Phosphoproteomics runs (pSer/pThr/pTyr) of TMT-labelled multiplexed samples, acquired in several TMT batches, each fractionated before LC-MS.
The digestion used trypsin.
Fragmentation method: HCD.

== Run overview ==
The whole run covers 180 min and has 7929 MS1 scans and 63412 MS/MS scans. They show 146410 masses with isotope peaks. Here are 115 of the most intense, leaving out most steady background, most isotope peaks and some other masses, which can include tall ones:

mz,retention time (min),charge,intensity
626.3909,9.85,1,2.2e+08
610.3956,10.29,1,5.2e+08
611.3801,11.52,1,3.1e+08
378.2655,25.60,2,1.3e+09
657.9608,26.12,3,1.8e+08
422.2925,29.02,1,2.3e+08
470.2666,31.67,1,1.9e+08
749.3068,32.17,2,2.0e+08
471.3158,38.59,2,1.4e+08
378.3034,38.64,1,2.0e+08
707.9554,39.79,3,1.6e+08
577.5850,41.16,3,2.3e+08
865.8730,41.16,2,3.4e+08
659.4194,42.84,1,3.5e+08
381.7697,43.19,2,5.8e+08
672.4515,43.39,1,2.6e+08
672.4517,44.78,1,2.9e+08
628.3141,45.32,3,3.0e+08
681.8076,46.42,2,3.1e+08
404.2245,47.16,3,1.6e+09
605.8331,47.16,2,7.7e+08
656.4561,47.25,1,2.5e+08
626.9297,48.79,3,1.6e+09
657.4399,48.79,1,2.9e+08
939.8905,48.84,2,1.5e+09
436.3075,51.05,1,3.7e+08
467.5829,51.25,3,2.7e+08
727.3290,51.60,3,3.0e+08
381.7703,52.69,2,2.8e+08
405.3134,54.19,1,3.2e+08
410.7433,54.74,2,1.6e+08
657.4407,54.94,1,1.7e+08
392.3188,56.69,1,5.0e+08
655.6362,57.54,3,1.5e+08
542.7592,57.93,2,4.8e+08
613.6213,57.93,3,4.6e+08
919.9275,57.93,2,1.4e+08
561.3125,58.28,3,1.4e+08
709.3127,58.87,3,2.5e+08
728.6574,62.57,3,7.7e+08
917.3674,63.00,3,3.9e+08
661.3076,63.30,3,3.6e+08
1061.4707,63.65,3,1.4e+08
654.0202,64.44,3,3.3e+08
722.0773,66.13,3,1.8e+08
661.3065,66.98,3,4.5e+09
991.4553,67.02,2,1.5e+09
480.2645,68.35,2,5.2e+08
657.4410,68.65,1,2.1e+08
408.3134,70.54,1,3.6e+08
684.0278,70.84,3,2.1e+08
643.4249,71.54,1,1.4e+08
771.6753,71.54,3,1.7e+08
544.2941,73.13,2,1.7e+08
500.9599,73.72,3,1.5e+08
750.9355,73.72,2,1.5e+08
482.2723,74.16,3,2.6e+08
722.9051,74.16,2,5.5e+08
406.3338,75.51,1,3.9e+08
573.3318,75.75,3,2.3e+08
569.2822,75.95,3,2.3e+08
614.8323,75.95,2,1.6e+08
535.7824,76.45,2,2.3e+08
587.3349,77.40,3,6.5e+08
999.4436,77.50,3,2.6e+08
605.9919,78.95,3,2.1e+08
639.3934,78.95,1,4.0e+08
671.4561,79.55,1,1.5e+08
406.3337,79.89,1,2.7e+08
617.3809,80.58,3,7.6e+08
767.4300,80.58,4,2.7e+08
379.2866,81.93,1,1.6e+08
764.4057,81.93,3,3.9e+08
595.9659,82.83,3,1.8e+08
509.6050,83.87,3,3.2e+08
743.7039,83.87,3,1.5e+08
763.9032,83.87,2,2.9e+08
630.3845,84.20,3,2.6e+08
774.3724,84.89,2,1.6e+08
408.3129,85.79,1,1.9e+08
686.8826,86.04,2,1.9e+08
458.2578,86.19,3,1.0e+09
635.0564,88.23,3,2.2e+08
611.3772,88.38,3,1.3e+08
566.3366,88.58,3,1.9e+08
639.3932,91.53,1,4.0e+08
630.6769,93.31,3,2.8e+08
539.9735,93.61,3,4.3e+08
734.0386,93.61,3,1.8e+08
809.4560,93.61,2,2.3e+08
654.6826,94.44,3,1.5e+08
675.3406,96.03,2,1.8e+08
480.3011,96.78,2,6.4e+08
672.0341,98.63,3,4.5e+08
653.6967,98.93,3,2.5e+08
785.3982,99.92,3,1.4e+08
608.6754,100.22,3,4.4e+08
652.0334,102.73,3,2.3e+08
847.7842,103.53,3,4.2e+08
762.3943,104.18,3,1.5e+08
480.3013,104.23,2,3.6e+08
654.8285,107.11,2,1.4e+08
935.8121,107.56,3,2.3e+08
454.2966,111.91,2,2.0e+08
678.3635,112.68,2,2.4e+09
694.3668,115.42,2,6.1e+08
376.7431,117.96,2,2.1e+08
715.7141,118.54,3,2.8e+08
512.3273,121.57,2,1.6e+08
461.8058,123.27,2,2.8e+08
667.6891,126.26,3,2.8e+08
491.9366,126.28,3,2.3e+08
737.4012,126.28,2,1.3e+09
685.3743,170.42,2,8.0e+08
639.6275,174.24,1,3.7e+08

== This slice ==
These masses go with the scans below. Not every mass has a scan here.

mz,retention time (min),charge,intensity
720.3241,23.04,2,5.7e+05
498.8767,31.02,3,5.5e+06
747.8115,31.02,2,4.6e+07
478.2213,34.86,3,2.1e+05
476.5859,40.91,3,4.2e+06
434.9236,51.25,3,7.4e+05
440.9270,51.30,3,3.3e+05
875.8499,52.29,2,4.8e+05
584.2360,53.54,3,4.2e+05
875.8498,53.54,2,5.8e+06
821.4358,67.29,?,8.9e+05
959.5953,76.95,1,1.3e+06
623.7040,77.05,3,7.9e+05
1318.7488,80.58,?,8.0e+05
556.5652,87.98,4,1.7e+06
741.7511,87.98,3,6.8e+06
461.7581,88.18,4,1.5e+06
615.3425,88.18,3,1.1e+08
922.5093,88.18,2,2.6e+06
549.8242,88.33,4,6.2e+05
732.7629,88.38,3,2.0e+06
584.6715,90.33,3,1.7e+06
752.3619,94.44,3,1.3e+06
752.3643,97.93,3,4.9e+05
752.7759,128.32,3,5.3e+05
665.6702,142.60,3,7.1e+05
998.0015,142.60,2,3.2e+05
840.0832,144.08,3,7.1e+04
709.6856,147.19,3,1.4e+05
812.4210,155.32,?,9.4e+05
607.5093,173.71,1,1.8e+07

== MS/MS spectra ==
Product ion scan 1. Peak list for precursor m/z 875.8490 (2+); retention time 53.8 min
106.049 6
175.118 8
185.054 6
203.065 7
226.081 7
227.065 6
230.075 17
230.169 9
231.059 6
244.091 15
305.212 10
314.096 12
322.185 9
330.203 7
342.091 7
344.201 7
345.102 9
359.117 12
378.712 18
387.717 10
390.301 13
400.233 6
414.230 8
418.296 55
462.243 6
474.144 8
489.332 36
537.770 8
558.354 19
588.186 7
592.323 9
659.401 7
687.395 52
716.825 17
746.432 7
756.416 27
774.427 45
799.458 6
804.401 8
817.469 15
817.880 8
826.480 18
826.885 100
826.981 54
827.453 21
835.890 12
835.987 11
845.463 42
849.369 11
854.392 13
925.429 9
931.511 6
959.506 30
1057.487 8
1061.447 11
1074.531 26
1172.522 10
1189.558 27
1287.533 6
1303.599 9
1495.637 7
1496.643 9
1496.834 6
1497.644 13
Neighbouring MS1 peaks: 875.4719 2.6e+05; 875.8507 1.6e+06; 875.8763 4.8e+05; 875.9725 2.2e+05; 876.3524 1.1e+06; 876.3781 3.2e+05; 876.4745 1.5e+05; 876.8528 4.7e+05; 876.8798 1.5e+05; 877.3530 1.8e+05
Annotated peaks:
| m/z | ion |
|---|---|
| 106.049 | y1+ +S |
| 418.296 | b1+ +[+304.2071]-L |
| 489.332 | b2+ +A |
| 1057.487 | b7+ |
| 1287.533 | b9+ +DD |
| 203.065 | y2-H2O+ |
| 558.354 | b3-H3PO4+ |
| 687.395 | b4-H3PO4+ |
| 774.427 | b5-H3PO4+ |
| 854.392 | b5-H2O+ |
| 845.463 | b6-H3PO4+ |
| 925.429 | b6-H2O+ |
| 959.506 | b7-H3PO4+ |
| 1074.531 | b8-H3PO4+ |
| 1189.558 | b9-H3PO4+ |
| 1303.599 | b10-H3PO4+ |
| 390.301 | a1+ |
| 226.081 | internal NE-H2O |
| 230.075 | internal ND |
| 231.059 | internal DD |
| 244.091 | internal NE |
| 345.102 | internal NDD |
| 359.117 | internal DNE |
| 474.144 | internal DDNE |
| 305.212 | intact tag |
Suggested sequence: [+304.2071]-LAS[+79.9663]ESANDDNEDS
Estimated confidence: 99%

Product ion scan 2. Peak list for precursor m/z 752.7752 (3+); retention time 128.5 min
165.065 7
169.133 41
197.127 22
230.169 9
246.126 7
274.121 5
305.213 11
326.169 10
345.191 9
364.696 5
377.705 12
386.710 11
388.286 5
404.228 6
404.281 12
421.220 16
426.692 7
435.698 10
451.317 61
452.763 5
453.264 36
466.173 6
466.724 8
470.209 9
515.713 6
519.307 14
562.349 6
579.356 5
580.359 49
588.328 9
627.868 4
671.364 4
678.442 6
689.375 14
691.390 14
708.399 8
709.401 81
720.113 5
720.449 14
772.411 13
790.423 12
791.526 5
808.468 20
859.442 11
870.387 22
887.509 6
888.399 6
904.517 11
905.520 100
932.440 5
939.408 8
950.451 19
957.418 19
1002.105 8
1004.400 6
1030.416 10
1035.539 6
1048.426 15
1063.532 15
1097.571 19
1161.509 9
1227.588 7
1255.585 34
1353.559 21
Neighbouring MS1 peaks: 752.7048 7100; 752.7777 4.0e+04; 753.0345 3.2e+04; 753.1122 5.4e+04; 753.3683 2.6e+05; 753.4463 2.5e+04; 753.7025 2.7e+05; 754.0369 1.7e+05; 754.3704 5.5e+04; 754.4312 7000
Annotated peaks:
| m/z | ion |
|---|---|
| 451.317 | y1+ +K[+304.2071] |
| 678.442 | y3+ +NL |
| 791.526 | y4+ +I |
| 904.517 | b2+ +[+304.2071]-K[+304.2071]S[+79.9663] |
| 452.763 | b2++ |
| 627.868 | b6-H3PO4++ |
| 720.113 | precursor-H3PO4+++ |
| 305.213 | intact tag |
Suggested sequence: [+304.2071]-K[+304.2071]S[+79.9663]DGIYIINLK[+304.2071]
Estimated confidence: 30%
Not ruled out: [+304.2071]-K[+304.2071]SDGIY[+79.9663]IINLK[+304.2071], 5%
Too few site-determining ions to place the modification firmly.

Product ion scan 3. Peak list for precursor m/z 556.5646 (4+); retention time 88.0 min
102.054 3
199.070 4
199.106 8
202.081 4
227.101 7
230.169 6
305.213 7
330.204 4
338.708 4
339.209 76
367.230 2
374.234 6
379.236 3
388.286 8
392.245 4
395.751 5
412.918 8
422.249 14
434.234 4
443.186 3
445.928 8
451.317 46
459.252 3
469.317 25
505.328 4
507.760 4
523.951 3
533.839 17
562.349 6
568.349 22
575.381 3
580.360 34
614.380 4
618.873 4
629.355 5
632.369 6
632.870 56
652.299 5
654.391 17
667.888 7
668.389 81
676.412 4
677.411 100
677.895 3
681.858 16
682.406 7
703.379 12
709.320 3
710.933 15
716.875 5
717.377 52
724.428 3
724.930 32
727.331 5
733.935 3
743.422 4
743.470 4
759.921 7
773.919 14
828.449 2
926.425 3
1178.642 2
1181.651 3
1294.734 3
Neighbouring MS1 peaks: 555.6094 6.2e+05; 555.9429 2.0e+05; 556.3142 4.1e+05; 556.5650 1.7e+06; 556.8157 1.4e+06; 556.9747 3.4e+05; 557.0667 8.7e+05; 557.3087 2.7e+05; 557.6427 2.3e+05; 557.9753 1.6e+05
Annotated peaks:
| m/z | ion |
|---|---|
| 451.317 | y1+ +K[+304.2071] |
| 580.360 | y2+ +E |
| 677.411 | y3+ +P |
| 339.209 | y3++ |
| 395.751 | y4++ +L |
| 392.245 | b1+ +[+304.2071]-S |
| 505.328 | b2+ +L |
| 469.317 | b3++ +K[+304.2071] |
| 533.839 | b4++ +E |
| 681.858 | b6++ +S[+79.9663]E |
| 717.377 | b7++ +A |
| 773.919 | b8++ +L |
| 562.349 | y2-H2O+ |
| 330.204 | y3-H2O++ |
| 568.349 | b5-H3PO4++ |
| 632.870 | b6-H3PO4++ |
| 668.389 | b7-H3PO4++ |
| 724.930 | b8-H3PO4++ |
| 199.106 | internal PE-CO |
| 227.101 | internal PE |
| 102.054 | E immonium |
| 305.213 | intact tag |
Suggested sequence: [+304.2071]-SLK[+304.2071]ES[+79.9663]EALPEK[+304.2071]
Estimated confidence: 99%

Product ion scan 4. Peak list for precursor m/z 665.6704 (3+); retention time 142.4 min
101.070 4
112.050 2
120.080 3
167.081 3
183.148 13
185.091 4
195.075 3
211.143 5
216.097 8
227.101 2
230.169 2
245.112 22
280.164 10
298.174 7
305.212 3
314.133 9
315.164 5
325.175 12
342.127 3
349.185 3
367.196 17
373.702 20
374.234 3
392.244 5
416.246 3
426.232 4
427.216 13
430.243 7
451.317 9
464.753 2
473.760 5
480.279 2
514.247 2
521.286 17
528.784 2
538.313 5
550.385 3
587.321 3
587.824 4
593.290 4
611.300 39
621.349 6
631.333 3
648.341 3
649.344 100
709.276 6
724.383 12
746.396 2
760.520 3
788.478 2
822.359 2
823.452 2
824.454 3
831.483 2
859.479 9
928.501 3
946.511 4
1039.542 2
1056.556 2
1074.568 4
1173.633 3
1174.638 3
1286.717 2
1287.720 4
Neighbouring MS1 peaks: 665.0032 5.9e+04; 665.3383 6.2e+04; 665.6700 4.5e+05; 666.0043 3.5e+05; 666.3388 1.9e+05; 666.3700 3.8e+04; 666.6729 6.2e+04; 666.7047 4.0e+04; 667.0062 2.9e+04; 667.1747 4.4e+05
Annotated peaks:
| m/z | ion |
|---|---|
| 245.112 | y2+ +PE |
| 709.276 | y6+ |
| 822.359 | y7+ +L |
| 392.244 | b1+ +[+304.2071]-S |
| 521.286 | b2+ +E |
| 649.344 | b3+ +Q |
| 746.396 | b4+ +P |
| 859.479 | b5+ +L |
| 946.511 | b6+ +S |
| 1074.568 | b7+ +Q |
| 1173.633 | b8+ +V |
| 1286.717 | b9+ +L |
| 227.101 | y2-H2O+ |
| 314.133 | y3-H3PO4+ |
| 427.216 | y4-H3PO4+ |
| 514.247 | y5-H3PO4+ |
| 611.300 | y6-H3PO4+ |
| 724.383 | y7-H3PO4+ |
| 823.452 | y8-H3PO4+ |
| 631.333 | b3-H2O+ |
| 928.501 | b6-H2O+ |
| 1056.556 | b7-H2O+ |
| 621.349 | a3+ |
| 831.483 | a5+ |
| 167.081 | internal PS-H2O |
| 183.148 | internal PL-CO |
| 185.091 | internal PS |
| 211.143 | internal PL |
| 216.097 | internal SQ |
| 280.164 | internal PLS-H2O |
| 298.174 | internal PLS |
| 315.164 | internal SQV |
| 426.232 | internal QPLS |
| 101.070 | Q immonium |
| 305.212 | intact tag |
| 1174.638 | b8+ isotope |
Suggested sequence: [+304.2071]-SEQPLSQVLPSLS[+79.9663]PE
Estimated confidence: 95%

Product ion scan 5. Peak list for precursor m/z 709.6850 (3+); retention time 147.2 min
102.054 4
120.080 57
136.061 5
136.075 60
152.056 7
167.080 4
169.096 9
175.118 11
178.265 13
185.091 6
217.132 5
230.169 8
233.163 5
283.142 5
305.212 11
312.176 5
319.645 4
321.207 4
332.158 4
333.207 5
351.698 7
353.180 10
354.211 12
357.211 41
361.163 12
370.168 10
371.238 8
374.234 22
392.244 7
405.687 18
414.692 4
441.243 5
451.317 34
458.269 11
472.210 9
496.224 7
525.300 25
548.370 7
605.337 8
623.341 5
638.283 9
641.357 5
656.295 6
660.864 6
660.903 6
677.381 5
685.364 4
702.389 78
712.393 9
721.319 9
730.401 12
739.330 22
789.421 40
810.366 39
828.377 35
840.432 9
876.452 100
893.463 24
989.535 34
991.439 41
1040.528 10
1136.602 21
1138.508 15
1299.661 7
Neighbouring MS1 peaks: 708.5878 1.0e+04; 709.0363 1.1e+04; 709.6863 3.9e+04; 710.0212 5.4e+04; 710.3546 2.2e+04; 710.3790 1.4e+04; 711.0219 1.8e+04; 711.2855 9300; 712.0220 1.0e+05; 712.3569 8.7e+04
Annotated peaks:
| m/z | ion |
|---|---|
| 175.118 | y1+ +R |
| 371.238 | y3+ +PV |
| 458.269 | y4+ +S |
| 605.337 | y5+ +F |
| 702.389 | y6+ +P |
| 351.698 | y6++ |
| 789.421 | y7+ +S |
| 876.452 | y8+ +S |
| 989.535 | y9+ +L |
| 1136.602 | y10+ +F |
| 1299.661 | y11+ +Y |
| 472.210 | b1+ +[+304.2071]-S[+79.9663] |
| 656.295 | b3+ +PS |
| 828.377 | b5+ +TA |
| 991.439 | b6+ +Y |
| 1138.508 | b7+ +F |
| 354.211 | y3-NH3+ |
| 441.243 | y4-NH3+ |
| 685.364 | y6-NH3+ |
| 638.283 | b3-H2O+ |
| 739.330 | b4-H2O+ |
| 730.401 | b5-H3PO4+ |
| 810.366 | b5-H2O+ |
| 893.463 | b6-H3PO4+ |
| 1040.528 | b7-H3PO4+ |
| 167.080 | internal PS-H2O |
| 185.091 | internal PS |
| 332.158 | internal SPF |
| 120.080 | F immonium |
| 136.075 | Y immonium |
| 305.212 | intact tag |
Suggested sequence: [+304.2071]-S[+79.9663]PSTAYFLSSPFSPVR
Estimated confidence: 95%

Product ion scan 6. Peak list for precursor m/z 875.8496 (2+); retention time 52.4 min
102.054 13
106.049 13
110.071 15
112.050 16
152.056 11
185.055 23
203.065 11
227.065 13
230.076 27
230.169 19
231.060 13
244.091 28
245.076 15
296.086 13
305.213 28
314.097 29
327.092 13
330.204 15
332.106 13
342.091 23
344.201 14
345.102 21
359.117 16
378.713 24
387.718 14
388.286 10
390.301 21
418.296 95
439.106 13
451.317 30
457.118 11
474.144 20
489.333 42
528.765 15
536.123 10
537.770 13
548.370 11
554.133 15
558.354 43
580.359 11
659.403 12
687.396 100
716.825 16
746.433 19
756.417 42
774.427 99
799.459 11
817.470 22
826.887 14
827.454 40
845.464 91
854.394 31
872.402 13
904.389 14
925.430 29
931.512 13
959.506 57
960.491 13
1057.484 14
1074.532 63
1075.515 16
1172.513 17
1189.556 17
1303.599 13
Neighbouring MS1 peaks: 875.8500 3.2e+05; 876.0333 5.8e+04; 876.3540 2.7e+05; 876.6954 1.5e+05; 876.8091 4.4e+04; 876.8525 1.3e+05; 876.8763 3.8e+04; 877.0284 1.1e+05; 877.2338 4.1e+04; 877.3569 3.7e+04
The same precursor as scan 1. The peaks in common include that scan's b1+, b2+, b7+ and y1+.
Annotated peaks:
| m/z | ion |
|---|---|
| 106.049 | y1+ +S |
| 418.296 | b1+ +[+304.2071]-L |
| 489.333 | b2+ +A |
| 872.402 | b5+ +S[+79.9663]ES |
| 1057.484 | b7+ +AN |
| 1172.513 | b8+ +D |
| 203.065 | y2-H2O+ |
| 332.106 | y3-H2O+ |
| 558.354 | b3-H3PO4+ |
| 687.396 | b4-H3PO4+ |
| 774.427 | b5-H3PO4+ |
| 854.394 | b5-H2O+ |
| 845.464 | b6-H3PO4+ |
| 925.430 | b6-H2O+ |
| 959.506 | b7-H3PO4+ |
| 1074.532 | b8-H3PO4+ |
| 1189.556 | b9-H3PO4+ |
| 1303.599 | b10-H3PO4+ |
| 390.301 | a1+ |
| 227.065 | internal ED-H2O |
| 230.076 | internal ND |
| 231.060 | internal DD |
| 244.091 | internal NE |
| 245.076 | internal ED |
| 345.102 | internal NDD |
| 359.117 | internal DNE |
| 474.144 | internal DDNE |
| 102.054 | E immonium |
| 305.213 | intact tag |
Suggested sequence: [+304.2071]-LAS[+79.9663]ESANDDNEDS
Estimated confidence: 99%

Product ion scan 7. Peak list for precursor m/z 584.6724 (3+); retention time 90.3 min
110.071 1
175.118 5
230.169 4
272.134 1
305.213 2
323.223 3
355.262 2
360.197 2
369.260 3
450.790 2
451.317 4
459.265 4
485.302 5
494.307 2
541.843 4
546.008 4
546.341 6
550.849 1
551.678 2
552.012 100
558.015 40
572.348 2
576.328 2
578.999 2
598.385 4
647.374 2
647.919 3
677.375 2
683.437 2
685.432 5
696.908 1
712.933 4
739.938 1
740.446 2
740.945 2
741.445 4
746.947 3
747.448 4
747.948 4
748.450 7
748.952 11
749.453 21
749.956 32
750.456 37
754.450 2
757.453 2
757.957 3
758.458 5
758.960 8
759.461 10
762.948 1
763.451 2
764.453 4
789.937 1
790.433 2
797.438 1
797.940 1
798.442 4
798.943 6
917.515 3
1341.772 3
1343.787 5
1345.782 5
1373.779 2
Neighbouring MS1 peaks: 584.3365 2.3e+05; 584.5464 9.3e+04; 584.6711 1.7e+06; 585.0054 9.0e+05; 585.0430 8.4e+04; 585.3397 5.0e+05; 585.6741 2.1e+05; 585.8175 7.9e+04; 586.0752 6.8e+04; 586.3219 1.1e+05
Annotated peaks:
| m/z | ion |
|---|---|
| 175.118 | y1+ +R |
| 360.197 | y3+ +AN |
| 459.265 | y4+ +V |
| 572.348 | y5+ +I |
| 685.432 | y6+ +L |
| 369.260 | b1++ +[+304.2071]-K[+304.2071] |
| 450.790 | b2++ +Y |
| 647.374 | b5++ +S[+79.9663]LI |
| 696.908 | b6++ +V |
| 272.134 | y2-NH3+ |
| 754.450 | y7-H3PO4+ |
| 917.515 | y8-H3PO4+ |
| 485.302 | b3-H3PO4++ |
| 541.843 | b4-H3PO4++ |
| 598.385 | b5-H3PO4++ |
| 647.919 | b6-H3PO4++ |
| 683.437 | b7-H3PO4++ |
| 552.012 | precursor-H3PO4+++ |
| 578.999 | precursor-NH3+++ |
| 305.213 | intact tag |
Suggested sequence: [+304.2071]-K[+304.2071]YS[+79.9663]LIVANR
Estimated confidence: 99%

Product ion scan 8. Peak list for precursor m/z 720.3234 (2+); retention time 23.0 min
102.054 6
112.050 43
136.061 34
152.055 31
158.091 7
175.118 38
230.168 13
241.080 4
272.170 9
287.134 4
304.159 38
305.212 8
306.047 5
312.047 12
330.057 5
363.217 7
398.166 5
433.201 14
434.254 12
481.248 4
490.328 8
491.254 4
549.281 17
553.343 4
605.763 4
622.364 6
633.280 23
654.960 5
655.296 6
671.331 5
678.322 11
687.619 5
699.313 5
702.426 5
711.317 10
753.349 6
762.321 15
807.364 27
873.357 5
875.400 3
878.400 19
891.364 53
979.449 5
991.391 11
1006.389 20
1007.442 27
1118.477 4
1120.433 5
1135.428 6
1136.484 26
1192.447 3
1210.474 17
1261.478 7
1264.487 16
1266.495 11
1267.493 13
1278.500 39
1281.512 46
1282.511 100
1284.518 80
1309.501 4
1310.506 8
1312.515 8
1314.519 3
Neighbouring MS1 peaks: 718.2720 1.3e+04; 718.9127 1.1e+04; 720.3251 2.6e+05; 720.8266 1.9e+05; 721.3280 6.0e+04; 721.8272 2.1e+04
Annotated peaks:
| m/z | ion |
|---|---|
| 175.118 | y1+ +R |
| 304.159 | y2+ +E |
| 433.201 | y3+ +E |
| 633.280 | y5+ +AE |
| 762.321 | y6+ +E |
| 891.364 | y7+ +E |
| 1006.389 | y8+ +D |
| 434.254 | b1+ +[+304.2071]-E |
| 549.281 | b2+ +D |
| 678.322 | b3+ +E |
| 807.364 | b4+ +E |
| 878.400 | b5+ +A |
| 1007.442 | b6+ +E |
| 1136.484 | b7+ +E |
| 158.091 | y1-NH3+ |
| 287.134 | y2-NH3+ |
| 873.357 | y7-H2O+ |
| 1118.477 | b7-H2O+ |
| 979.449 | a6+ |
| 711.317 | precursor-H2O++ |
| 102.054 | E immonium |
| 305.212 | intact tag |
Suggested sequence: [+304.2071]-EDEEAEEER
Estimated confidence: 99%

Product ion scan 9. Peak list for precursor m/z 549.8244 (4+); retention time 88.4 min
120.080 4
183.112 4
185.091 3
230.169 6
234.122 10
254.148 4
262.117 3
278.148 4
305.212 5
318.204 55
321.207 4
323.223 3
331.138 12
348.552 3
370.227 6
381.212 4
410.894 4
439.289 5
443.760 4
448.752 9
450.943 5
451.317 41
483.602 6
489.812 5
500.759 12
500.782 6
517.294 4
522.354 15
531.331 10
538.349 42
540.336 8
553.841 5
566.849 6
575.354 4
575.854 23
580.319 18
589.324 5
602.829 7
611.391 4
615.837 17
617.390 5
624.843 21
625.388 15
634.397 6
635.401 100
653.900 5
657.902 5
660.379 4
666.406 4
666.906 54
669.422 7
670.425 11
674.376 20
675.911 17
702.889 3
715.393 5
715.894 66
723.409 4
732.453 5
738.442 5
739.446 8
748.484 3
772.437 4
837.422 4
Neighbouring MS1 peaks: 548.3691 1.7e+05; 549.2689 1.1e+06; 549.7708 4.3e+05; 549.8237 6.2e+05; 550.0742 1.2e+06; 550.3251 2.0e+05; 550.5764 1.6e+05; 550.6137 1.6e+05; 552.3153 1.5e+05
Annotated peaks:
| m/z | ion |
|---|---|
| 451.317 | y1+ +K[+304.2071] |
| 538.349 | y2+ +S |
| 635.401 | y3+ +P |
| 318.204 | y3++ |
| 748.484 | y4+ +L |
| 589.324 | b5++ |
| 624.843 | b6++ +A |
| 674.376 | b7++ +V |
| 617.390 | y3-H2O+ |
| 439.289 | b3-H3PO4++ |
| 489.812 | b4-H3PO4++ |
| 540.336 | b5-H3PO4++ |
| 580.319 | b5-H2O++ |
| 575.854 | b6-H3PO4++ |
| 615.837 | b6-H2O++ |
| 625.388 | b7-H3PO4++ |
| 675.911 | b8-H3PO4++ |
| 715.894 | b8-H2O++ |
| 732.453 | b9-H3PO4++ |
| 772.437 | b9-H2O++ |
| 185.091 | internal PS |
| 305.212 | intact tag |
Suggested sequence: [+304.2071]-K[+304.2071]AS[+79.9663]TTAVTLPSK[+304.2071]
Estimated confidence: 95%

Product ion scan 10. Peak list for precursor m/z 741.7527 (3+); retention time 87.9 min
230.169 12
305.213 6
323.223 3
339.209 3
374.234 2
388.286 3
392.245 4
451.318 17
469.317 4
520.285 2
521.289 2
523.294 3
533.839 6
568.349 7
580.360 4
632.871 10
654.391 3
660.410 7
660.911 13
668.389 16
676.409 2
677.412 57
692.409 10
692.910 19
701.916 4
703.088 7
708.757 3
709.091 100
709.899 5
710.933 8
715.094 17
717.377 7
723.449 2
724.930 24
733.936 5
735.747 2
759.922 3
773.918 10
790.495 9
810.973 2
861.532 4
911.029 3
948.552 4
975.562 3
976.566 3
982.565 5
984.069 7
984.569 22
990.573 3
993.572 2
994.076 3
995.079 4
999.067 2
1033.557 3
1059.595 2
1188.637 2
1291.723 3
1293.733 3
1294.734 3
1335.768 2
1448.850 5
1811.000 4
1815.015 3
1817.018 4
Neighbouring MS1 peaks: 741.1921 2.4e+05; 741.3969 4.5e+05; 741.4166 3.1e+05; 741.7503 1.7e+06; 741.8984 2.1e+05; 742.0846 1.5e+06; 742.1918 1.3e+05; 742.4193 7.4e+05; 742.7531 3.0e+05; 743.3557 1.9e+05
The same neutral mass as scan 3, in a different charge state and at about the same time. Recurring here: scan 3's b3++, b4++, b7++, b8++, y1+, y2+, y3+ and y3++.
Annotated peaks:
| m/z | ion |
|---|---|
| 451.318 | y1+ +K[+304.2071] |
| 580.360 | y2+ +E |
| 677.412 | y3+ +P |
| 339.209 | y3++ |
| 790.495 | y4+ +L |
| 861.532 | y5+ +A |
| 990.573 | y6+ +E |
| 392.245 | b1+ +[+304.2071]-S |
| 469.317 | b3++ +LK[+304.2071] |
| 533.839 | b4++ +E |
| 717.377 | b7++ +S[+79.9663]EA |
| 773.918 | b8++ +L |
| 1059.595 | y7-H3PO4+ |
| 1188.637 | y8-H3PO4+ |
| 810.973 | y9-H3PO4++ |
| 568.349 | b5-H3PO4++ |
| 632.871 | b6-H3PO4++ |
| 1335.768 | b7-H3PO4+ |
| 668.389 | b7-H3PO4++ |
| 1448.850 | b8-H3PO4+ |
| 724.930 | b8-H3PO4++ |
| 709.091 | precursor-H3PO4+++ |
| 735.747 | precursor-H2O+++ |
| 305.213 | intact tag |
Suggested sequence: [+304.2071]-SLK[+304.2071]ES[+79.9663]EALPEK[+304.2071]
Estimated confidence: 99%

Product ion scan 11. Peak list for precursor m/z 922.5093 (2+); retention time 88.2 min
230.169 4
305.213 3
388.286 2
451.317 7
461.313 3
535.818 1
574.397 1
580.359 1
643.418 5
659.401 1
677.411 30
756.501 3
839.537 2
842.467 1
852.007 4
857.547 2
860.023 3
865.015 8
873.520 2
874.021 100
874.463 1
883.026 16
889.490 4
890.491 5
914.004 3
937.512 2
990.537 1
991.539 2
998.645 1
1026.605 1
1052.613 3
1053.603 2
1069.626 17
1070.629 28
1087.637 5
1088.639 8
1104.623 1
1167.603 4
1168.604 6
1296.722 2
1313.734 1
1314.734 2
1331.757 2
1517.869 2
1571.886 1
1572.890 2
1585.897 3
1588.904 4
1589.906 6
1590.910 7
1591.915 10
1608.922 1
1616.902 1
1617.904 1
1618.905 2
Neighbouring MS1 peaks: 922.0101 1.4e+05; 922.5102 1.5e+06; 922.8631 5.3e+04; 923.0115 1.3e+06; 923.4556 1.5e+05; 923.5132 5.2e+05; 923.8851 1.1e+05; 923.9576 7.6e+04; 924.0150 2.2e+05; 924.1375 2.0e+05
Annotated peaks:
| m/z | ion |
|---|---|
| 451.317 | y1+ +K[+304.2071] |
| 580.359 | y2+ +E |
| 677.411 | y3+ +P |
| 889.490 | y5+ +PD |
| 990.537 | y6+ +T |
| 461.313 | b1+ +[+304.2071]-R |
| 574.397 | b2+ +L |
| 1167.603 | b7+ |
| 659.401 | y3-H2O+ |
| 643.418 | b3-H3PO4+ |
| 756.501 | b4-H3PO4+ |
| 857.547 | b5-H3PO4+ |
| 937.512 | b5-H2O+ |
| 1069.626 | b7-H3PO4+ |
| 873.520 | precursor-H3PO4++ |
| 305.213 | intact tag |
Suggested sequence: [+304.2071]-RLS[+79.9663]LTPDPEK[+304.2071]
Estimated confidence: 98%

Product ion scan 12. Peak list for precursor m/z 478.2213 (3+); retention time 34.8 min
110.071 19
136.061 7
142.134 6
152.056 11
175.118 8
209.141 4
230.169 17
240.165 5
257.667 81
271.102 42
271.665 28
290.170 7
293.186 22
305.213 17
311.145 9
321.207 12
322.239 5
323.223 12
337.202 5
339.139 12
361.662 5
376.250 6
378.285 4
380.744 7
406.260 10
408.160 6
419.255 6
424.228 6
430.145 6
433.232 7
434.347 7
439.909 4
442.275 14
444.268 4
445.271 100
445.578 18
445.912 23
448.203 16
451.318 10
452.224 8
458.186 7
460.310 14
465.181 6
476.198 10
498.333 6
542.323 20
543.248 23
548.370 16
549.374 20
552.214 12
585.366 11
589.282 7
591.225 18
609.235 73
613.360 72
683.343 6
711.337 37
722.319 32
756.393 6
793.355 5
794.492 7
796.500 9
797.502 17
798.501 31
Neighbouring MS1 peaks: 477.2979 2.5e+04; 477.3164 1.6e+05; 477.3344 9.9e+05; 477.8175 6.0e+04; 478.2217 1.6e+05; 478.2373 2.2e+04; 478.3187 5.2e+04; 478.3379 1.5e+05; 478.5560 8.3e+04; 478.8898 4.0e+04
Annotated peaks:
| m/z | ion |
|---|---|
| 271.102 | y2+ +HD |
| 408.160 | y3+ +H |
| 465.181 | y4+ +G |
| 552.214 | y5+ +S |
| 609.235 | y6+ +G |
| 722.319 | y7+ +L |
| 361.662 | y7++ |
| 793.355 | y8+ +A |
| 376.250 | b1+ +[+304.2071]-A |
| 543.248 | b2+ +S[+79.9663] |
| 711.337 | b4+ +PA |
| 591.225 | y6-H2O+ |
| 445.271 | b2-H3PO4+ |
| 542.323 | b3-H3PO4+ |
| 613.360 | b4-H3PO4+ |
| 683.343 | a4+ |
| 339.139 | internal GSGH |
| 110.071 | H immonium |
| 305.213 | intact tag |
Suggested sequence: [+304.2071]-AS[+79.9663]PALGSGHHD
Estimated confidence: 99%

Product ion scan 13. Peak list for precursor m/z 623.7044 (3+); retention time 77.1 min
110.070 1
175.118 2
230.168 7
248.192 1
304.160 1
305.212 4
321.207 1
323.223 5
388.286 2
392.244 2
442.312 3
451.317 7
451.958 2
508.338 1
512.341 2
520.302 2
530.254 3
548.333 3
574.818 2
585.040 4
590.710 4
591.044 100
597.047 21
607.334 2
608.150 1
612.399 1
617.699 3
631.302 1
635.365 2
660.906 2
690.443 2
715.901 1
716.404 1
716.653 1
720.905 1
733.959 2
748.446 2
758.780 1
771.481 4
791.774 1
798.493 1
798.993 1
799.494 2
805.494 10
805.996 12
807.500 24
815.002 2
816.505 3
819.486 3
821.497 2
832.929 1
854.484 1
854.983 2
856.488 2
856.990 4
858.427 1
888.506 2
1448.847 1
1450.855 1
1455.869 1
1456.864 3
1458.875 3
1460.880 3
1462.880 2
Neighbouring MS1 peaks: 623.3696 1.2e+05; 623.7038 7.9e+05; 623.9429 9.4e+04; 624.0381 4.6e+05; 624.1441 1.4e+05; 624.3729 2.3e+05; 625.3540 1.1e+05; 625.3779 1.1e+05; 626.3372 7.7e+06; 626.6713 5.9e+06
Annotated peaks:
| m/z | ion |
|---|---|
| 451.317 | y1+ +K[+304.2071] |
| 442.312 | y2++ +K[+304.2071] |
| 392.244 | b1+ +[+304.2071]-S |
| 548.333 | b3+ +GV |
| 635.365 | b4+ +S |
| 748.446 | b5+ +L |
| 819.486 | b6+ +A |
| 512.341 | y4-H3PO4++ |
| 612.399 | y6-H3PO4++ |
| 690.443 | y8-H3PO4++ |
| 888.506 | b7-H3PO4+ |
| 660.906 | b8-H3PO4++ |
| 591.044 | precursor-H3PO4+++ |
| 617.699 | precursor-H2O+++ |
| 305.212 | intact tag |
Suggested sequence: [+304.2071]-SGVSLAS[+79.9663]K[+304.2071]K[+304.2071]
Estimated confidence: 95%

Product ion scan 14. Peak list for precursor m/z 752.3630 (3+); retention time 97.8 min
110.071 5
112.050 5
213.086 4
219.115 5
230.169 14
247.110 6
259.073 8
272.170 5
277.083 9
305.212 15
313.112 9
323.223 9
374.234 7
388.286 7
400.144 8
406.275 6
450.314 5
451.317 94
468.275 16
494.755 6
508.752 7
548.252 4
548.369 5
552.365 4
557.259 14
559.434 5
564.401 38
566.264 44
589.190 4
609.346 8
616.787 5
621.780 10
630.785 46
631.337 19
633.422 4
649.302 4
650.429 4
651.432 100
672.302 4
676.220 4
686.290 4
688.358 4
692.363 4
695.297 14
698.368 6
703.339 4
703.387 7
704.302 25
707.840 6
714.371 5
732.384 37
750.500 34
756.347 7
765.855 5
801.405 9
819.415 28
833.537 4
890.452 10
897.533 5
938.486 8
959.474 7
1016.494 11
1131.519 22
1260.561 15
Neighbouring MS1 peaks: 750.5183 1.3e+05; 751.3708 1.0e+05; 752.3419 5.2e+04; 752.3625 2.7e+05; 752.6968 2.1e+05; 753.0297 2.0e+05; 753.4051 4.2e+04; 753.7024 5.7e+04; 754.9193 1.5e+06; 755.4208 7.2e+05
Annotated peaks:
| m/z | ion |
|---|---|
| 451.317 | y1+ +K[+304.2071] |
| 564.401 | y2+ +L |
| 651.432 | y3+ +S |
| 750.500 | y4+ +V |
| 897.533 | y5+ +M[+15.9949] |
| 468.275 | b1+ +[+304.2071]-Y |
| 631.337 | b2+ +Y |
| 732.384 | b3+ +T |
| 819.415 | b4+ +S |
| 890.452 | b5+ +A |
| 633.422 | y3-H2O+ |
| 833.537 | y5-CH4SO+ |
| 714.371 | b3-H2O+ |
| 801.405 | b4-H2O+ |
| 959.474 | b6-H3PO4+ |
| 1016.494 | b7-H3PO4+ |
| 1131.519 | b8-H3PO4+ |
| 1260.561 | b9-H3PO4+ |
| 219.115 | internal M[+15.9949]V-CO |
| 247.110 | internal M[+15.9949]V |
| 259.073 | internal EM[+15.9949]-H2O |
| 277.083 | internal EM[+15.9949] |
| 305.212 | intact tag |
Suggested sequence: [+304.2071]-YYTSAS[+79.9663]GDEM[+15.9949]VSLK[+304.2071]
Estimated confidence: 99%

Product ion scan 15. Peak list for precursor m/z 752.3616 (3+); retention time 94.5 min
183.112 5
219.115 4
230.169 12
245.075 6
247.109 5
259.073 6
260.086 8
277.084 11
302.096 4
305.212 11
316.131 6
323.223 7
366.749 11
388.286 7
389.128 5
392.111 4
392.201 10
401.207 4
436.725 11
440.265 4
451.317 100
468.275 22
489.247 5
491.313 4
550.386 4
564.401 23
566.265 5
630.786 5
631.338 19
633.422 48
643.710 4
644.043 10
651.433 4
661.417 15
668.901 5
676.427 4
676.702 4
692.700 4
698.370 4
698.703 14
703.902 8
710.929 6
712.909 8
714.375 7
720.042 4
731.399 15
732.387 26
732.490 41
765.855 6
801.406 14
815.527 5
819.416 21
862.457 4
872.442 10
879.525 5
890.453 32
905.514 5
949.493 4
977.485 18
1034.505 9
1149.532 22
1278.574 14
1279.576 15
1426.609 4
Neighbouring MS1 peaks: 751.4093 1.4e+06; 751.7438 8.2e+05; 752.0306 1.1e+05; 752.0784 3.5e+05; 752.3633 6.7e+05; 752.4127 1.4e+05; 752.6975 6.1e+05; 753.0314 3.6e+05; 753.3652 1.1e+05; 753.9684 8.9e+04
The same precursor as scan 14, but 3 min earlier. A modification may sit on another residue here, which would move the fragments between the two sites. Recurring here: that scan's b1+, b2+, b3+, b4+, b5+, y1+ and y2+.
Annotated peaks:
| m/z | ion |
|---|---|
| 451.317 | y1+ +K[+304.2071] |
| 564.401 | y2+ +L |
| 731.399 | y3+ +S[+79.9663] |
| 468.275 | b1+ +[+304.2071]-Y |
| 631.338 | b2+ +Y |
| 732.387 | b3+ +T |
| 819.416 | b4+ +S |
| 890.453 | b5+ +A |
| 977.485 | b6+ +S |
| 1034.505 | b7+ +G |
| 1149.532 | b8+ +D |
| 1278.574 | b9+ +E |
| 633.422 | y3-H3PO4+ |
| 732.490 | y4-H3PO4+ |
| 366.749 | y4-H3PO4++ |
| 879.525 | y5-H3PO4+ |
| 440.265 | y5-H3PO4++ |
| 714.375 | b3-H2O+ |
| 801.406 | b4-H2O+ |
| 872.442 | b5-H2O+ |
| 862.457 | a5+ |
| 949.493 | a6+ |
| 219.115 | internal M[+15.9949]V-CO |
| 245.075 | internal DE |
| 247.109 | internal M[+15.9949]V |
| 259.073 | internal EM[+15.9949]-H2O |
| 260.086 | internal SGD |
| 277.084 | internal EM[+15.9949] |
| 302.096 | internal GDE |
| 389.128 | internal SGDE |
| 392.111 | internal DEM[+15.9949] |
| 305.212 | intact tag |
| 1279.576 | b9+ isotope |
Suggested sequence: [+304.2071]-YYTSASGDEM[+15.9949]VS[+79.9663]LK[+304.2071]
Estimated confidence: 99%

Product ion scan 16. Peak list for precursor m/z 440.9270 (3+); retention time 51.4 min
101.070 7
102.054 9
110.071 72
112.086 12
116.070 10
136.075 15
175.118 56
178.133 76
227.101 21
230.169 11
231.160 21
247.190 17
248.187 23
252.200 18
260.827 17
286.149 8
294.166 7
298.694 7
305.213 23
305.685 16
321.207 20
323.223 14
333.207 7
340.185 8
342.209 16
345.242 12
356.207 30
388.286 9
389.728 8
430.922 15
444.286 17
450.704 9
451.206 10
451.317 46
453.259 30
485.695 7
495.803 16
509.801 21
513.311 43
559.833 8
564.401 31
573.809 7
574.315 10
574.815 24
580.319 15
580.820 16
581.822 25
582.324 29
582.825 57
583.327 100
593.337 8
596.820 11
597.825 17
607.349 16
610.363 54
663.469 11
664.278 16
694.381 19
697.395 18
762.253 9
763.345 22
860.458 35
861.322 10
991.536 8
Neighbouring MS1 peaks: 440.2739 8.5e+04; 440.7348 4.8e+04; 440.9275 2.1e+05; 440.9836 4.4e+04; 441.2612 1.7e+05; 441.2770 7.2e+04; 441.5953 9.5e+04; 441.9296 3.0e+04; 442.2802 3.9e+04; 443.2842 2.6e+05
Annotated peaks:
| m/z | ion |
|---|---|
| 175.118 | y1+ +R |
| 513.311 | y4+ +PIQ |
| 610.363 | y5+ +P |
| 305.685 | y5++ |
| 697.395 | y6+ +S |
| 860.458 | y7+ +Y |
| 231.160 | b1++ +[+304.2071]-R |
| 356.207 | b3++ +YS |
| 453.259 | b5++ +PP |
| 509.801 | b6++ +I |
| 286.149 | y2-NH3+ |
| 593.337 | y5-NH3+ |
| 607.349 | b2-NH3+ |
| 694.381 | b3-NH3+ |
| 101.070 | Q immonium |
| 112.086 | R-NH3 immonium |
| 136.075 | Y immonium |
| 305.213 | intact tag |
Suggested sequence: [+304.2071]-RYSPPIQR
Estimated confidence: 99%

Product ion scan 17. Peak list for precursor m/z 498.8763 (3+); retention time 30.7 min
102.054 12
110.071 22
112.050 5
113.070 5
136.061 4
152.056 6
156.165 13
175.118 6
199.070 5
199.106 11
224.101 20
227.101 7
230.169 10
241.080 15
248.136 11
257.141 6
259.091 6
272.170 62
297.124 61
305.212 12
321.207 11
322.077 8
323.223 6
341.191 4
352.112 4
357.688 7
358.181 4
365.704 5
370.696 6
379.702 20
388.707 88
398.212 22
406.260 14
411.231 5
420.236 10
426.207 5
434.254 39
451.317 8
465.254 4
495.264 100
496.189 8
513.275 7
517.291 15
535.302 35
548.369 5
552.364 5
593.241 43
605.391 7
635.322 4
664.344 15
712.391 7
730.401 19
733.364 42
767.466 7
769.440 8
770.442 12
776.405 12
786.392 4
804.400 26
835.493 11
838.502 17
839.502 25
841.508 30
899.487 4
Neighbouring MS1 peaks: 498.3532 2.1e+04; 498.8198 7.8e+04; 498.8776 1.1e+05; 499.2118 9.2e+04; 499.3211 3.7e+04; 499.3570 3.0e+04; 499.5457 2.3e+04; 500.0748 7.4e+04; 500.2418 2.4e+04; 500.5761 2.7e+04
Annotated peaks:
| m/z | ion |
|---|---|
| 175.118 | y1+ +R |
| 272.170 | y2+ +P |
| 496.189 | y4+ +GS[+79.9663] |
| 593.241 | y5+ +P |
| 297.124 | y5++ |
| 434.254 | b1+ +[+304.2071]-E |
| 535.302 | b2+ +T |
| 664.344 | b3+ +E |
| 341.191 | y3-H3PO4+ |
| 398.212 | y4-H3PO4+ |
| 495.264 | y5-H3PO4+ |
| 248.136 | y5-H3PO4++ |
| 517.291 | b2-H2O+ |
| 733.364 | b4-H3PO4+ |
| 804.400 | b5-H3PO4+ |
| 406.260 | a1+ |
| 322.077 | internal PGS[+79.9663] |
| 102.054 | E immonium |
| 305.212 | intact tag |
Suggested sequence: [+304.2071]-ETES[+79.9663]APGS[+79.9663]PR
Estimated confidence: 99%

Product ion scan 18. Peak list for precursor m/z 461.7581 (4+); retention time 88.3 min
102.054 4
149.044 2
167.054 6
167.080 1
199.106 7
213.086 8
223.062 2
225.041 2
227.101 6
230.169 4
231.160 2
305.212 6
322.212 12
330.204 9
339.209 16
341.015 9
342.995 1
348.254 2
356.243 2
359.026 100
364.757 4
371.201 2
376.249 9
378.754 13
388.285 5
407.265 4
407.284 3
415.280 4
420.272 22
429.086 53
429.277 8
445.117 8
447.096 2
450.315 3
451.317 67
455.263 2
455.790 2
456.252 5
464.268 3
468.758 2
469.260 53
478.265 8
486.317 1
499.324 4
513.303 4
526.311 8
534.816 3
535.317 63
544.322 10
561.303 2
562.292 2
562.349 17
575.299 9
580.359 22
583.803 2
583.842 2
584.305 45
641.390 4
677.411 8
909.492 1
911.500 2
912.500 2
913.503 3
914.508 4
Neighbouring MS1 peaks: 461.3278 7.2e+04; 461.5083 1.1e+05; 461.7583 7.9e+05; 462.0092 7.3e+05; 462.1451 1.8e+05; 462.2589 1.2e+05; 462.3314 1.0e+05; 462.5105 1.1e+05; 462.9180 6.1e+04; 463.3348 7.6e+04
The same neutral mass as scan 11, at another charge and at about the same time. Shared peaks include that scan's y1+, y2+ and y3+.
Annotated peaks:
| m/z | ion |
|---|---|
| 451.317 | y1+ +K[+304.2071] |
| 580.359 | y2+ +E |
| 677.411 | y3+ +P |
| 339.209 | y3++ |
| 231.160 | b1++ +[+304.2071]-R |
| 371.201 | b3++ +LS[+79.9663] |
| 478.265 | b5++ +LT |
| 584.305 | b7++ +PD |
| 562.349 | y2-H2O+ |
| 330.204 | y3-H2O++ |
| 322.212 | b3-H3PO4++ |
| 378.754 | b4-H3PO4++ |
| 429.277 | b5-H3PO4++ |
| 469.260 | b5-H2O++ |
| 535.317 | b7-H3PO4++ |
| 575.299 | b7-H2O++ |
| 583.842 | b8-H3PO4++ |
| 199.106 | internal TP |
| 213.086 | internal PD |
| 227.101 | internal PE |
| 102.054 | E immonium |
| 305.212 | intact tag |
Suggested sequence: [+304.2071]-RLS[+79.9663]LTPDPEK[+304.2071]
Estimated confidence: 98%

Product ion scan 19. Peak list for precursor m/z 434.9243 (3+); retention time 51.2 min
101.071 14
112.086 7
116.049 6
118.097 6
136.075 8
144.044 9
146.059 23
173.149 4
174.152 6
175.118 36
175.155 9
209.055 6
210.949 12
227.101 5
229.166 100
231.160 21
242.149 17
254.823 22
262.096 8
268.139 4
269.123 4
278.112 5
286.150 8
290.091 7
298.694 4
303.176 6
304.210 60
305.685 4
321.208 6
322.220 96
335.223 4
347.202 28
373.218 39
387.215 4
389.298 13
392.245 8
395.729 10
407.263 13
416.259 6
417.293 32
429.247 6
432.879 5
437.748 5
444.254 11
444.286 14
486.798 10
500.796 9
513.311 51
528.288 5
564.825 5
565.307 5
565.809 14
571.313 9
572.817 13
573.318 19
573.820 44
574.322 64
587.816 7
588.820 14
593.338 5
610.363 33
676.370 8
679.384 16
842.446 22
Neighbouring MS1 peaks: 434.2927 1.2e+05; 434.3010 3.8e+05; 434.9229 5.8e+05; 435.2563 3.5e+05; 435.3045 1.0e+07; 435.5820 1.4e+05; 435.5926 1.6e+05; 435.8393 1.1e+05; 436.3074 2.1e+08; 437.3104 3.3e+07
Against scan 16, the neutral mass is about 18.01 Da lighter. Recurring here: scan 16's b1++, y1+, y4+, y5+ and y5++. Shifted by that mass, divided by the ion's charge: that scan's b3++ to 347.202, b5++ to 444.254, b6++ to 500.796, y6+ to 679.384, y7+ to 842.446.
Annotated peaks:
| m/z | ion |
|---|---|
| 175.118 | y1+ +R |
| 303.176 | y2+ +Q |
| 416.259 | y3+ +I |
| 513.311 | y4+ +P |
| 610.363 | y5+ +P |
| 305.685 | y5++ |
| 679.384 | y6+ +S[-18.0106] |
| 842.446 | y7+ +Y |
| 231.160 | b1++ +[+304.2071]-R |
| 347.202 | b3++ +YS[-18.0106] |
| 395.729 | b4++ +P |
| 444.254 | b5++ +P |
| 500.796 | b6++ +I |
| 564.825 | b7++ +Q |
| 286.150 | y2-NH3+ |
| 593.338 | y5-NH3+ |
| 676.370 | b3-NH3+ |
| 387.215 | b4-NH3++ |
| 429.247 | precursor-NH3+++ |
| 101.071 | Q immonium |
| 112.086 | R-NH3 immonium |
| 136.075 | Y immonium |
Suggested sequence: [+304.2071]-RYS[-18.0106]PPIQR
Estimated confidence: 90%

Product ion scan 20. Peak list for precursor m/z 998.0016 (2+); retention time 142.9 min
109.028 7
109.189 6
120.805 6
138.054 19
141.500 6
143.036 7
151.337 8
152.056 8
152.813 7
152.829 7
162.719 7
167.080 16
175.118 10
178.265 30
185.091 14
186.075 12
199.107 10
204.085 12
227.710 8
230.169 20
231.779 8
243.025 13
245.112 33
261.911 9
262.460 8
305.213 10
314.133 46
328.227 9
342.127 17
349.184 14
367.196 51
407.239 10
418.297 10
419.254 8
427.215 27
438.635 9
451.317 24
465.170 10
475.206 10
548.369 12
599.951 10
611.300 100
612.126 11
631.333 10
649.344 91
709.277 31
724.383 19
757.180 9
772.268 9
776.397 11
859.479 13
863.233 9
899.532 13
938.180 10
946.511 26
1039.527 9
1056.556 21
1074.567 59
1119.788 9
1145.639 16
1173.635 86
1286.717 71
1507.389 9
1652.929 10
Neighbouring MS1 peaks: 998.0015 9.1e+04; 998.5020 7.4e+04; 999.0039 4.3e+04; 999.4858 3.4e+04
Same neutral mass as scan 4, at another charge and at about the same time. Recurring here: that scan's b3+, b5+, b6+, b7+, b8+, b9+, y2+ and y6+.
Annotated peaks:
| m/z | ion |
|---|---|
| 245.112 | y2+ +PE |
| 709.277 | y6+ |
| 649.344 | b3+ +[+304.2071]-SEQ |
| 859.479 | b5+ +PL |
| 946.511 | b6+ +S |
| 1074.567 | b7+ +Q |
| 1173.635 | b8+ +V |
| 1286.717 | b9+ +L |
| 314.133 | y3-H3PO4+ |
| 427.215 | y4-H3PO4+ |
| 611.300 | y6-H3PO4+ |
| 724.383 | y7-H3PO4+ |
| 631.333 | b3-H2O+ |
| 1056.556 | b7-H2O+ |
| 1145.639 | a8+ |
| 167.080 | internal PS-H2O |
| 185.091 | internal PS |
| 465.170 | internal PSLS[+79.9663] |
| 305.213 | intact tag |
Suggested sequence: [+304.2071]-SEQPLSQVLPSLS[+79.9663]PE
Estimated confidence: 98%

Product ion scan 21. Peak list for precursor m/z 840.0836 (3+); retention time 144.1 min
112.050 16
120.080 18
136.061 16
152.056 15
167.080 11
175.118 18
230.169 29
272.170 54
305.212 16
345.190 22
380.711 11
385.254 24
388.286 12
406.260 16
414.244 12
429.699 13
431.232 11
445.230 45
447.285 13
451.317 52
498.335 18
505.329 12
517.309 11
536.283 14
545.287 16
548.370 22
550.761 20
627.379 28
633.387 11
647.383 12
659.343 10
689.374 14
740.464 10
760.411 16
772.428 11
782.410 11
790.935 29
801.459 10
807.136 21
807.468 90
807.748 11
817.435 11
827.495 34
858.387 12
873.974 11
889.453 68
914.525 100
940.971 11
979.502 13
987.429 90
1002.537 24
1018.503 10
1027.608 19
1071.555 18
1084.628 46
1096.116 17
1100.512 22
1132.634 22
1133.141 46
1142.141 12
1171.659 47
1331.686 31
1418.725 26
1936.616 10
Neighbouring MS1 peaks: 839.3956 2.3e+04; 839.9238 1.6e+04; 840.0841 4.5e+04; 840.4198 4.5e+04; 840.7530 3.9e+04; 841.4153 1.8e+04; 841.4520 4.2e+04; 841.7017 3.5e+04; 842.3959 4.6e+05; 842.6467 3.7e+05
Annotated peaks:
| m/z | ion |
|---|---|
| 175.118 | y1+ +R |
| 272.170 | y2+ +P |
| 385.254 | y3+ +L |
| 498.335 | y4+ +I |
| 627.379 | y5+ +E |
| 740.464 | y6+ +L |
| 827.495 | y7+ +S |
| 914.525 | y8+ +S |
| 1027.608 | y9+ +I |
| 1084.628 | y10+ +G |
| 1171.659 | y11+ +S |
| 1331.686 | y12+ +C[+57.0215] |
| 1418.725 | y13+ +S |
| 406.260 | b1+ +[+304.2071]-T |
| 505.329 | b2+ +V |
| 858.387 | b5+ +S[+79.9663]DA |
| 987.429 | b6+ +E |
| 1100.512 | b7+ +L |
| 689.374 | b4-H3PO4+ |
| 760.411 | b5-H3PO4+ |
| 889.453 | b6-H3PO4+ |
| 1002.537 | b7-H3PO4+ |
| 305.212 | intact tag |
Suggested sequence: [+304.2071]-TVS[+79.9663]DAELSC[+57.0215]SGISSLEILPR
Estimated confidence: 99%

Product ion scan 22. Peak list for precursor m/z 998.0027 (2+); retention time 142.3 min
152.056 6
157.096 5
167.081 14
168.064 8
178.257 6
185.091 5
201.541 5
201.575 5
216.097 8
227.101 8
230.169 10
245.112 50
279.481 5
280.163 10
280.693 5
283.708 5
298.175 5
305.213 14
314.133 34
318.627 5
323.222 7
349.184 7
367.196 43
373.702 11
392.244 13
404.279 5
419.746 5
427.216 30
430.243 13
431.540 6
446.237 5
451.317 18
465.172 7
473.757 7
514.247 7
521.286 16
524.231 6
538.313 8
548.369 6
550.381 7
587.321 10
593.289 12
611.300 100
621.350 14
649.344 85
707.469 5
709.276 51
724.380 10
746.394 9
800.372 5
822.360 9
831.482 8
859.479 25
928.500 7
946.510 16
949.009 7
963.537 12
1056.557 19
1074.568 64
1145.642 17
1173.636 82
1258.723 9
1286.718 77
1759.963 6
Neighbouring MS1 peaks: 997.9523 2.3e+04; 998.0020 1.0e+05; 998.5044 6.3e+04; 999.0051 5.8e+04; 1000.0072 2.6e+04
Same neutral mass as scan 4, at another charge and at about the same time. Shared peaks include scan 4's b5+, b6+, b7+, b8+, b9+, y2+, y6+ and y7+.
Annotated peaks:
| m/z | ion |
|---|---|
| 245.112 | y2+ +PE |
| 709.276 | y6+ |
| 822.360 | y7+ +L |
| 392.244 | b1+ +[+304.2071]-S |
| 521.286 | b2+ +E |
| 649.344 | b3+ +Q |
| 746.394 | b4+ +P |
| 859.479 | b5+ +L |
| 946.510 | b6+ +S |
| 1074.568 | b7+ +Q |
| 1173.636 | b8+ +V |
| 1286.718 | b9+ +L |
| 227.101 | y2-H2O+ |
| 314.133 | y3-H3PO4+ |
| 427.216 | y4-H3PO4+ |
| 514.247 | y5-H3PO4+ |
| 611.300 | y6-H3PO4+ |
| 724.380 | y7-H3PO4+ |
| 928.500 | b6-H2O+ |
| 1056.557 | b7-H2O+ |
| 621.350 | a3+ |
| 831.482 | a5+ |
| 1145.642 | a8+ |
| 1258.723 | a9+ |
| 949.009 | precursor-H3PO4++ |
| 157.096 | internal PS-CO |
| 167.081 | internal PS-H2O |
| 185.091 | internal PS |
| 216.097 | internal SQ |
| 280.163 | internal PLS-H2O |
| 298.175 | internal PLS |
| 465.172 | internal PSLS[+79.9663] |
| 305.213 | intact tag |
Suggested sequence: [+304.2071]-SEQPLSQVLPSLS[+79.9663]PE
Estimated confidence: 98%

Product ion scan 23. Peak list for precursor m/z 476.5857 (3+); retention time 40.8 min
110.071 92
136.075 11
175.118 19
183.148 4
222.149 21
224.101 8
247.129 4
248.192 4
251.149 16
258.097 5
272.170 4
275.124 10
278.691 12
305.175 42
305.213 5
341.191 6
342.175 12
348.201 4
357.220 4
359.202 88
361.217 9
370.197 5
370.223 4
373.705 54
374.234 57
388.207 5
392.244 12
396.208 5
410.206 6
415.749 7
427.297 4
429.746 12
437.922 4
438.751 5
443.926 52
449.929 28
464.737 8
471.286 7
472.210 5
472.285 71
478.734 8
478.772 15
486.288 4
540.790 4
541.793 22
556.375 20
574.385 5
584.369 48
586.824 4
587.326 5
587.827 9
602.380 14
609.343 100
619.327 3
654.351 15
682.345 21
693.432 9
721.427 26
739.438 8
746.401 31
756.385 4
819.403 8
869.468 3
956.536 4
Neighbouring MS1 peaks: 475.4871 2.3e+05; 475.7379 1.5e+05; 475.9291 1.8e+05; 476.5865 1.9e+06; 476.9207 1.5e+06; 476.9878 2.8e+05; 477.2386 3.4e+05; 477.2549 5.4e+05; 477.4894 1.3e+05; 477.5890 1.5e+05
Annotated peaks:
| m/z | ion |
|---|---|
| 175.118 | y1+ +R |
| 359.202 | y3+ +PS |
| 472.285 | y4+ +I |
| 609.343 | y5+ +H |
| 305.175 | y5++ |
| 746.401 | y6+ +H |
| 373.705 | y6++ |
| 956.536 | y8+ +PI |
| 478.772 | y8++ |
| 472.210 | b1+ +[+304.2071]-S[+79.9663] |
| 682.345 | b3+ +PI |
| 819.403 | b4+ +H |
| 410.206 | b4++ |
| 478.734 | b5++ +H |
| 341.191 | y3-H2O+ |
| 342.175 | y3-NH3+ |
| 471.286 | b2-H3PO4+ |
| 584.369 | b3-H3PO4+ |
| 721.427 | b4-H3PO4+ |
| 361.217 | b4-H3PO4++ |
| 429.746 | b5-H3PO4++ |
| 486.288 | b6-H3PO4++ |
| 654.351 | a3+ |
| 443.926 | precursor-H3PO4+++ |
| 247.129 | internal HH-CO |
| 251.149 | internal IH |
| 275.124 | internal HH |
| 348.201 | internal PIH |
| 388.207 | internal IHH |
| 110.071 | H immonium |
| 305.213 | intact tag |
Suggested sequence: [+304.2071]-S[+79.9663]PIHHIPSR
Estimated confidence: 99%

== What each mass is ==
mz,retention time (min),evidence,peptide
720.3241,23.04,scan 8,[+304.2071]-EDEEAEEER
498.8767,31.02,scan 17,[+304.2071]-ETES[+79.9663]APGS[+79.9663]PR
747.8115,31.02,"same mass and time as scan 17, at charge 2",[+304.2071]-ETES[+79.9663]APGS[+79.9663]PR
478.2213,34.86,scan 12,[+304.2071]-AS[+79.9663]PALGSGHHD
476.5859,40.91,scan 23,[+304.2071]-S[+79.9663]PIHHIPSR
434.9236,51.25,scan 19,[+304.2071]-RYS[-18.0106]PPIQR
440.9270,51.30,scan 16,[+304.2071]-RYSPPIQR
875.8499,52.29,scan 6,[+304.2071]-LAS[+79.9663]ESANDDNEDS
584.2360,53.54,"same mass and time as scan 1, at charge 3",[+304.2071]-LAS[+79.9663]ESANDDNEDS
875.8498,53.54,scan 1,[+304.2071]-LAS[+79.9663]ESANDDNEDS
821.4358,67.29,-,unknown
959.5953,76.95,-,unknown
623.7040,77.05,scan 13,[+304.2071]-SGVSLAS[+79.9663]K[+304.2071]K[+304.2071]
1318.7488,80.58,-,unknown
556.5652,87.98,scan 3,[+304.2071]-SLK[+304.2071]ES[+79.9663]EALPEK[+304.2071]
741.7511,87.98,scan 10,[+304.2071]-SLK[+304.2071]ES[+79.9663]EALPEK[+304.2071]
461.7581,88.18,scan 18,[+304.2071]-RLS[+79.9663]LTPDPEK[+304.2071]
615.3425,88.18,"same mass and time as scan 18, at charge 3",[+304.2071]-RLS[+79.9663]LTPDPEK[+304.2071]
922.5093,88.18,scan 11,[+304.2071]-RLS[+79.9663]LTPDPEK[+304.2071]
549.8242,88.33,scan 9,[+304.2071]-K[+304.2071]AS[+79.9663]TTAVTLPSK[+304.2071]
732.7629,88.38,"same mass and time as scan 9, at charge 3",[+304.2071]-K[+304.2071]AS[+79.9663]TTAVTLPSK[+304.2071]
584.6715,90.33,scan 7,[+304.2071]-K[+304.2071]YS[+79.9663]LIVANR
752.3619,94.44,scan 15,[+304.2071]-YYTSASGDEM[+15.9949]VS[+79.9663]LK[+304.2071]
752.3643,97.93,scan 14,[+304.2071]-YYTSAS[+79.9663]GDEM[+15.9949]VSLK[+304.2071]
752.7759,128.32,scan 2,[+304.2071]-K[+304.2071]S[+79.9663]DGIYIINLK[+304.2071] (only a guess)
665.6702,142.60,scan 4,[+304.2071]-SEQPLSQVLPSLS[+79.9663]PE
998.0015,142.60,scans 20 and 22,[+304.2071]-SEQPLSQVLPSLS[+79.9663]PE
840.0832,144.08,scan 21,[+304.2071]-TVS[+79.9663]DAELSC[+57.0215]SGISSLEILPR
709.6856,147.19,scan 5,[+304.2071]-S[+79.9663]PSTAYFLSSPFSPVR
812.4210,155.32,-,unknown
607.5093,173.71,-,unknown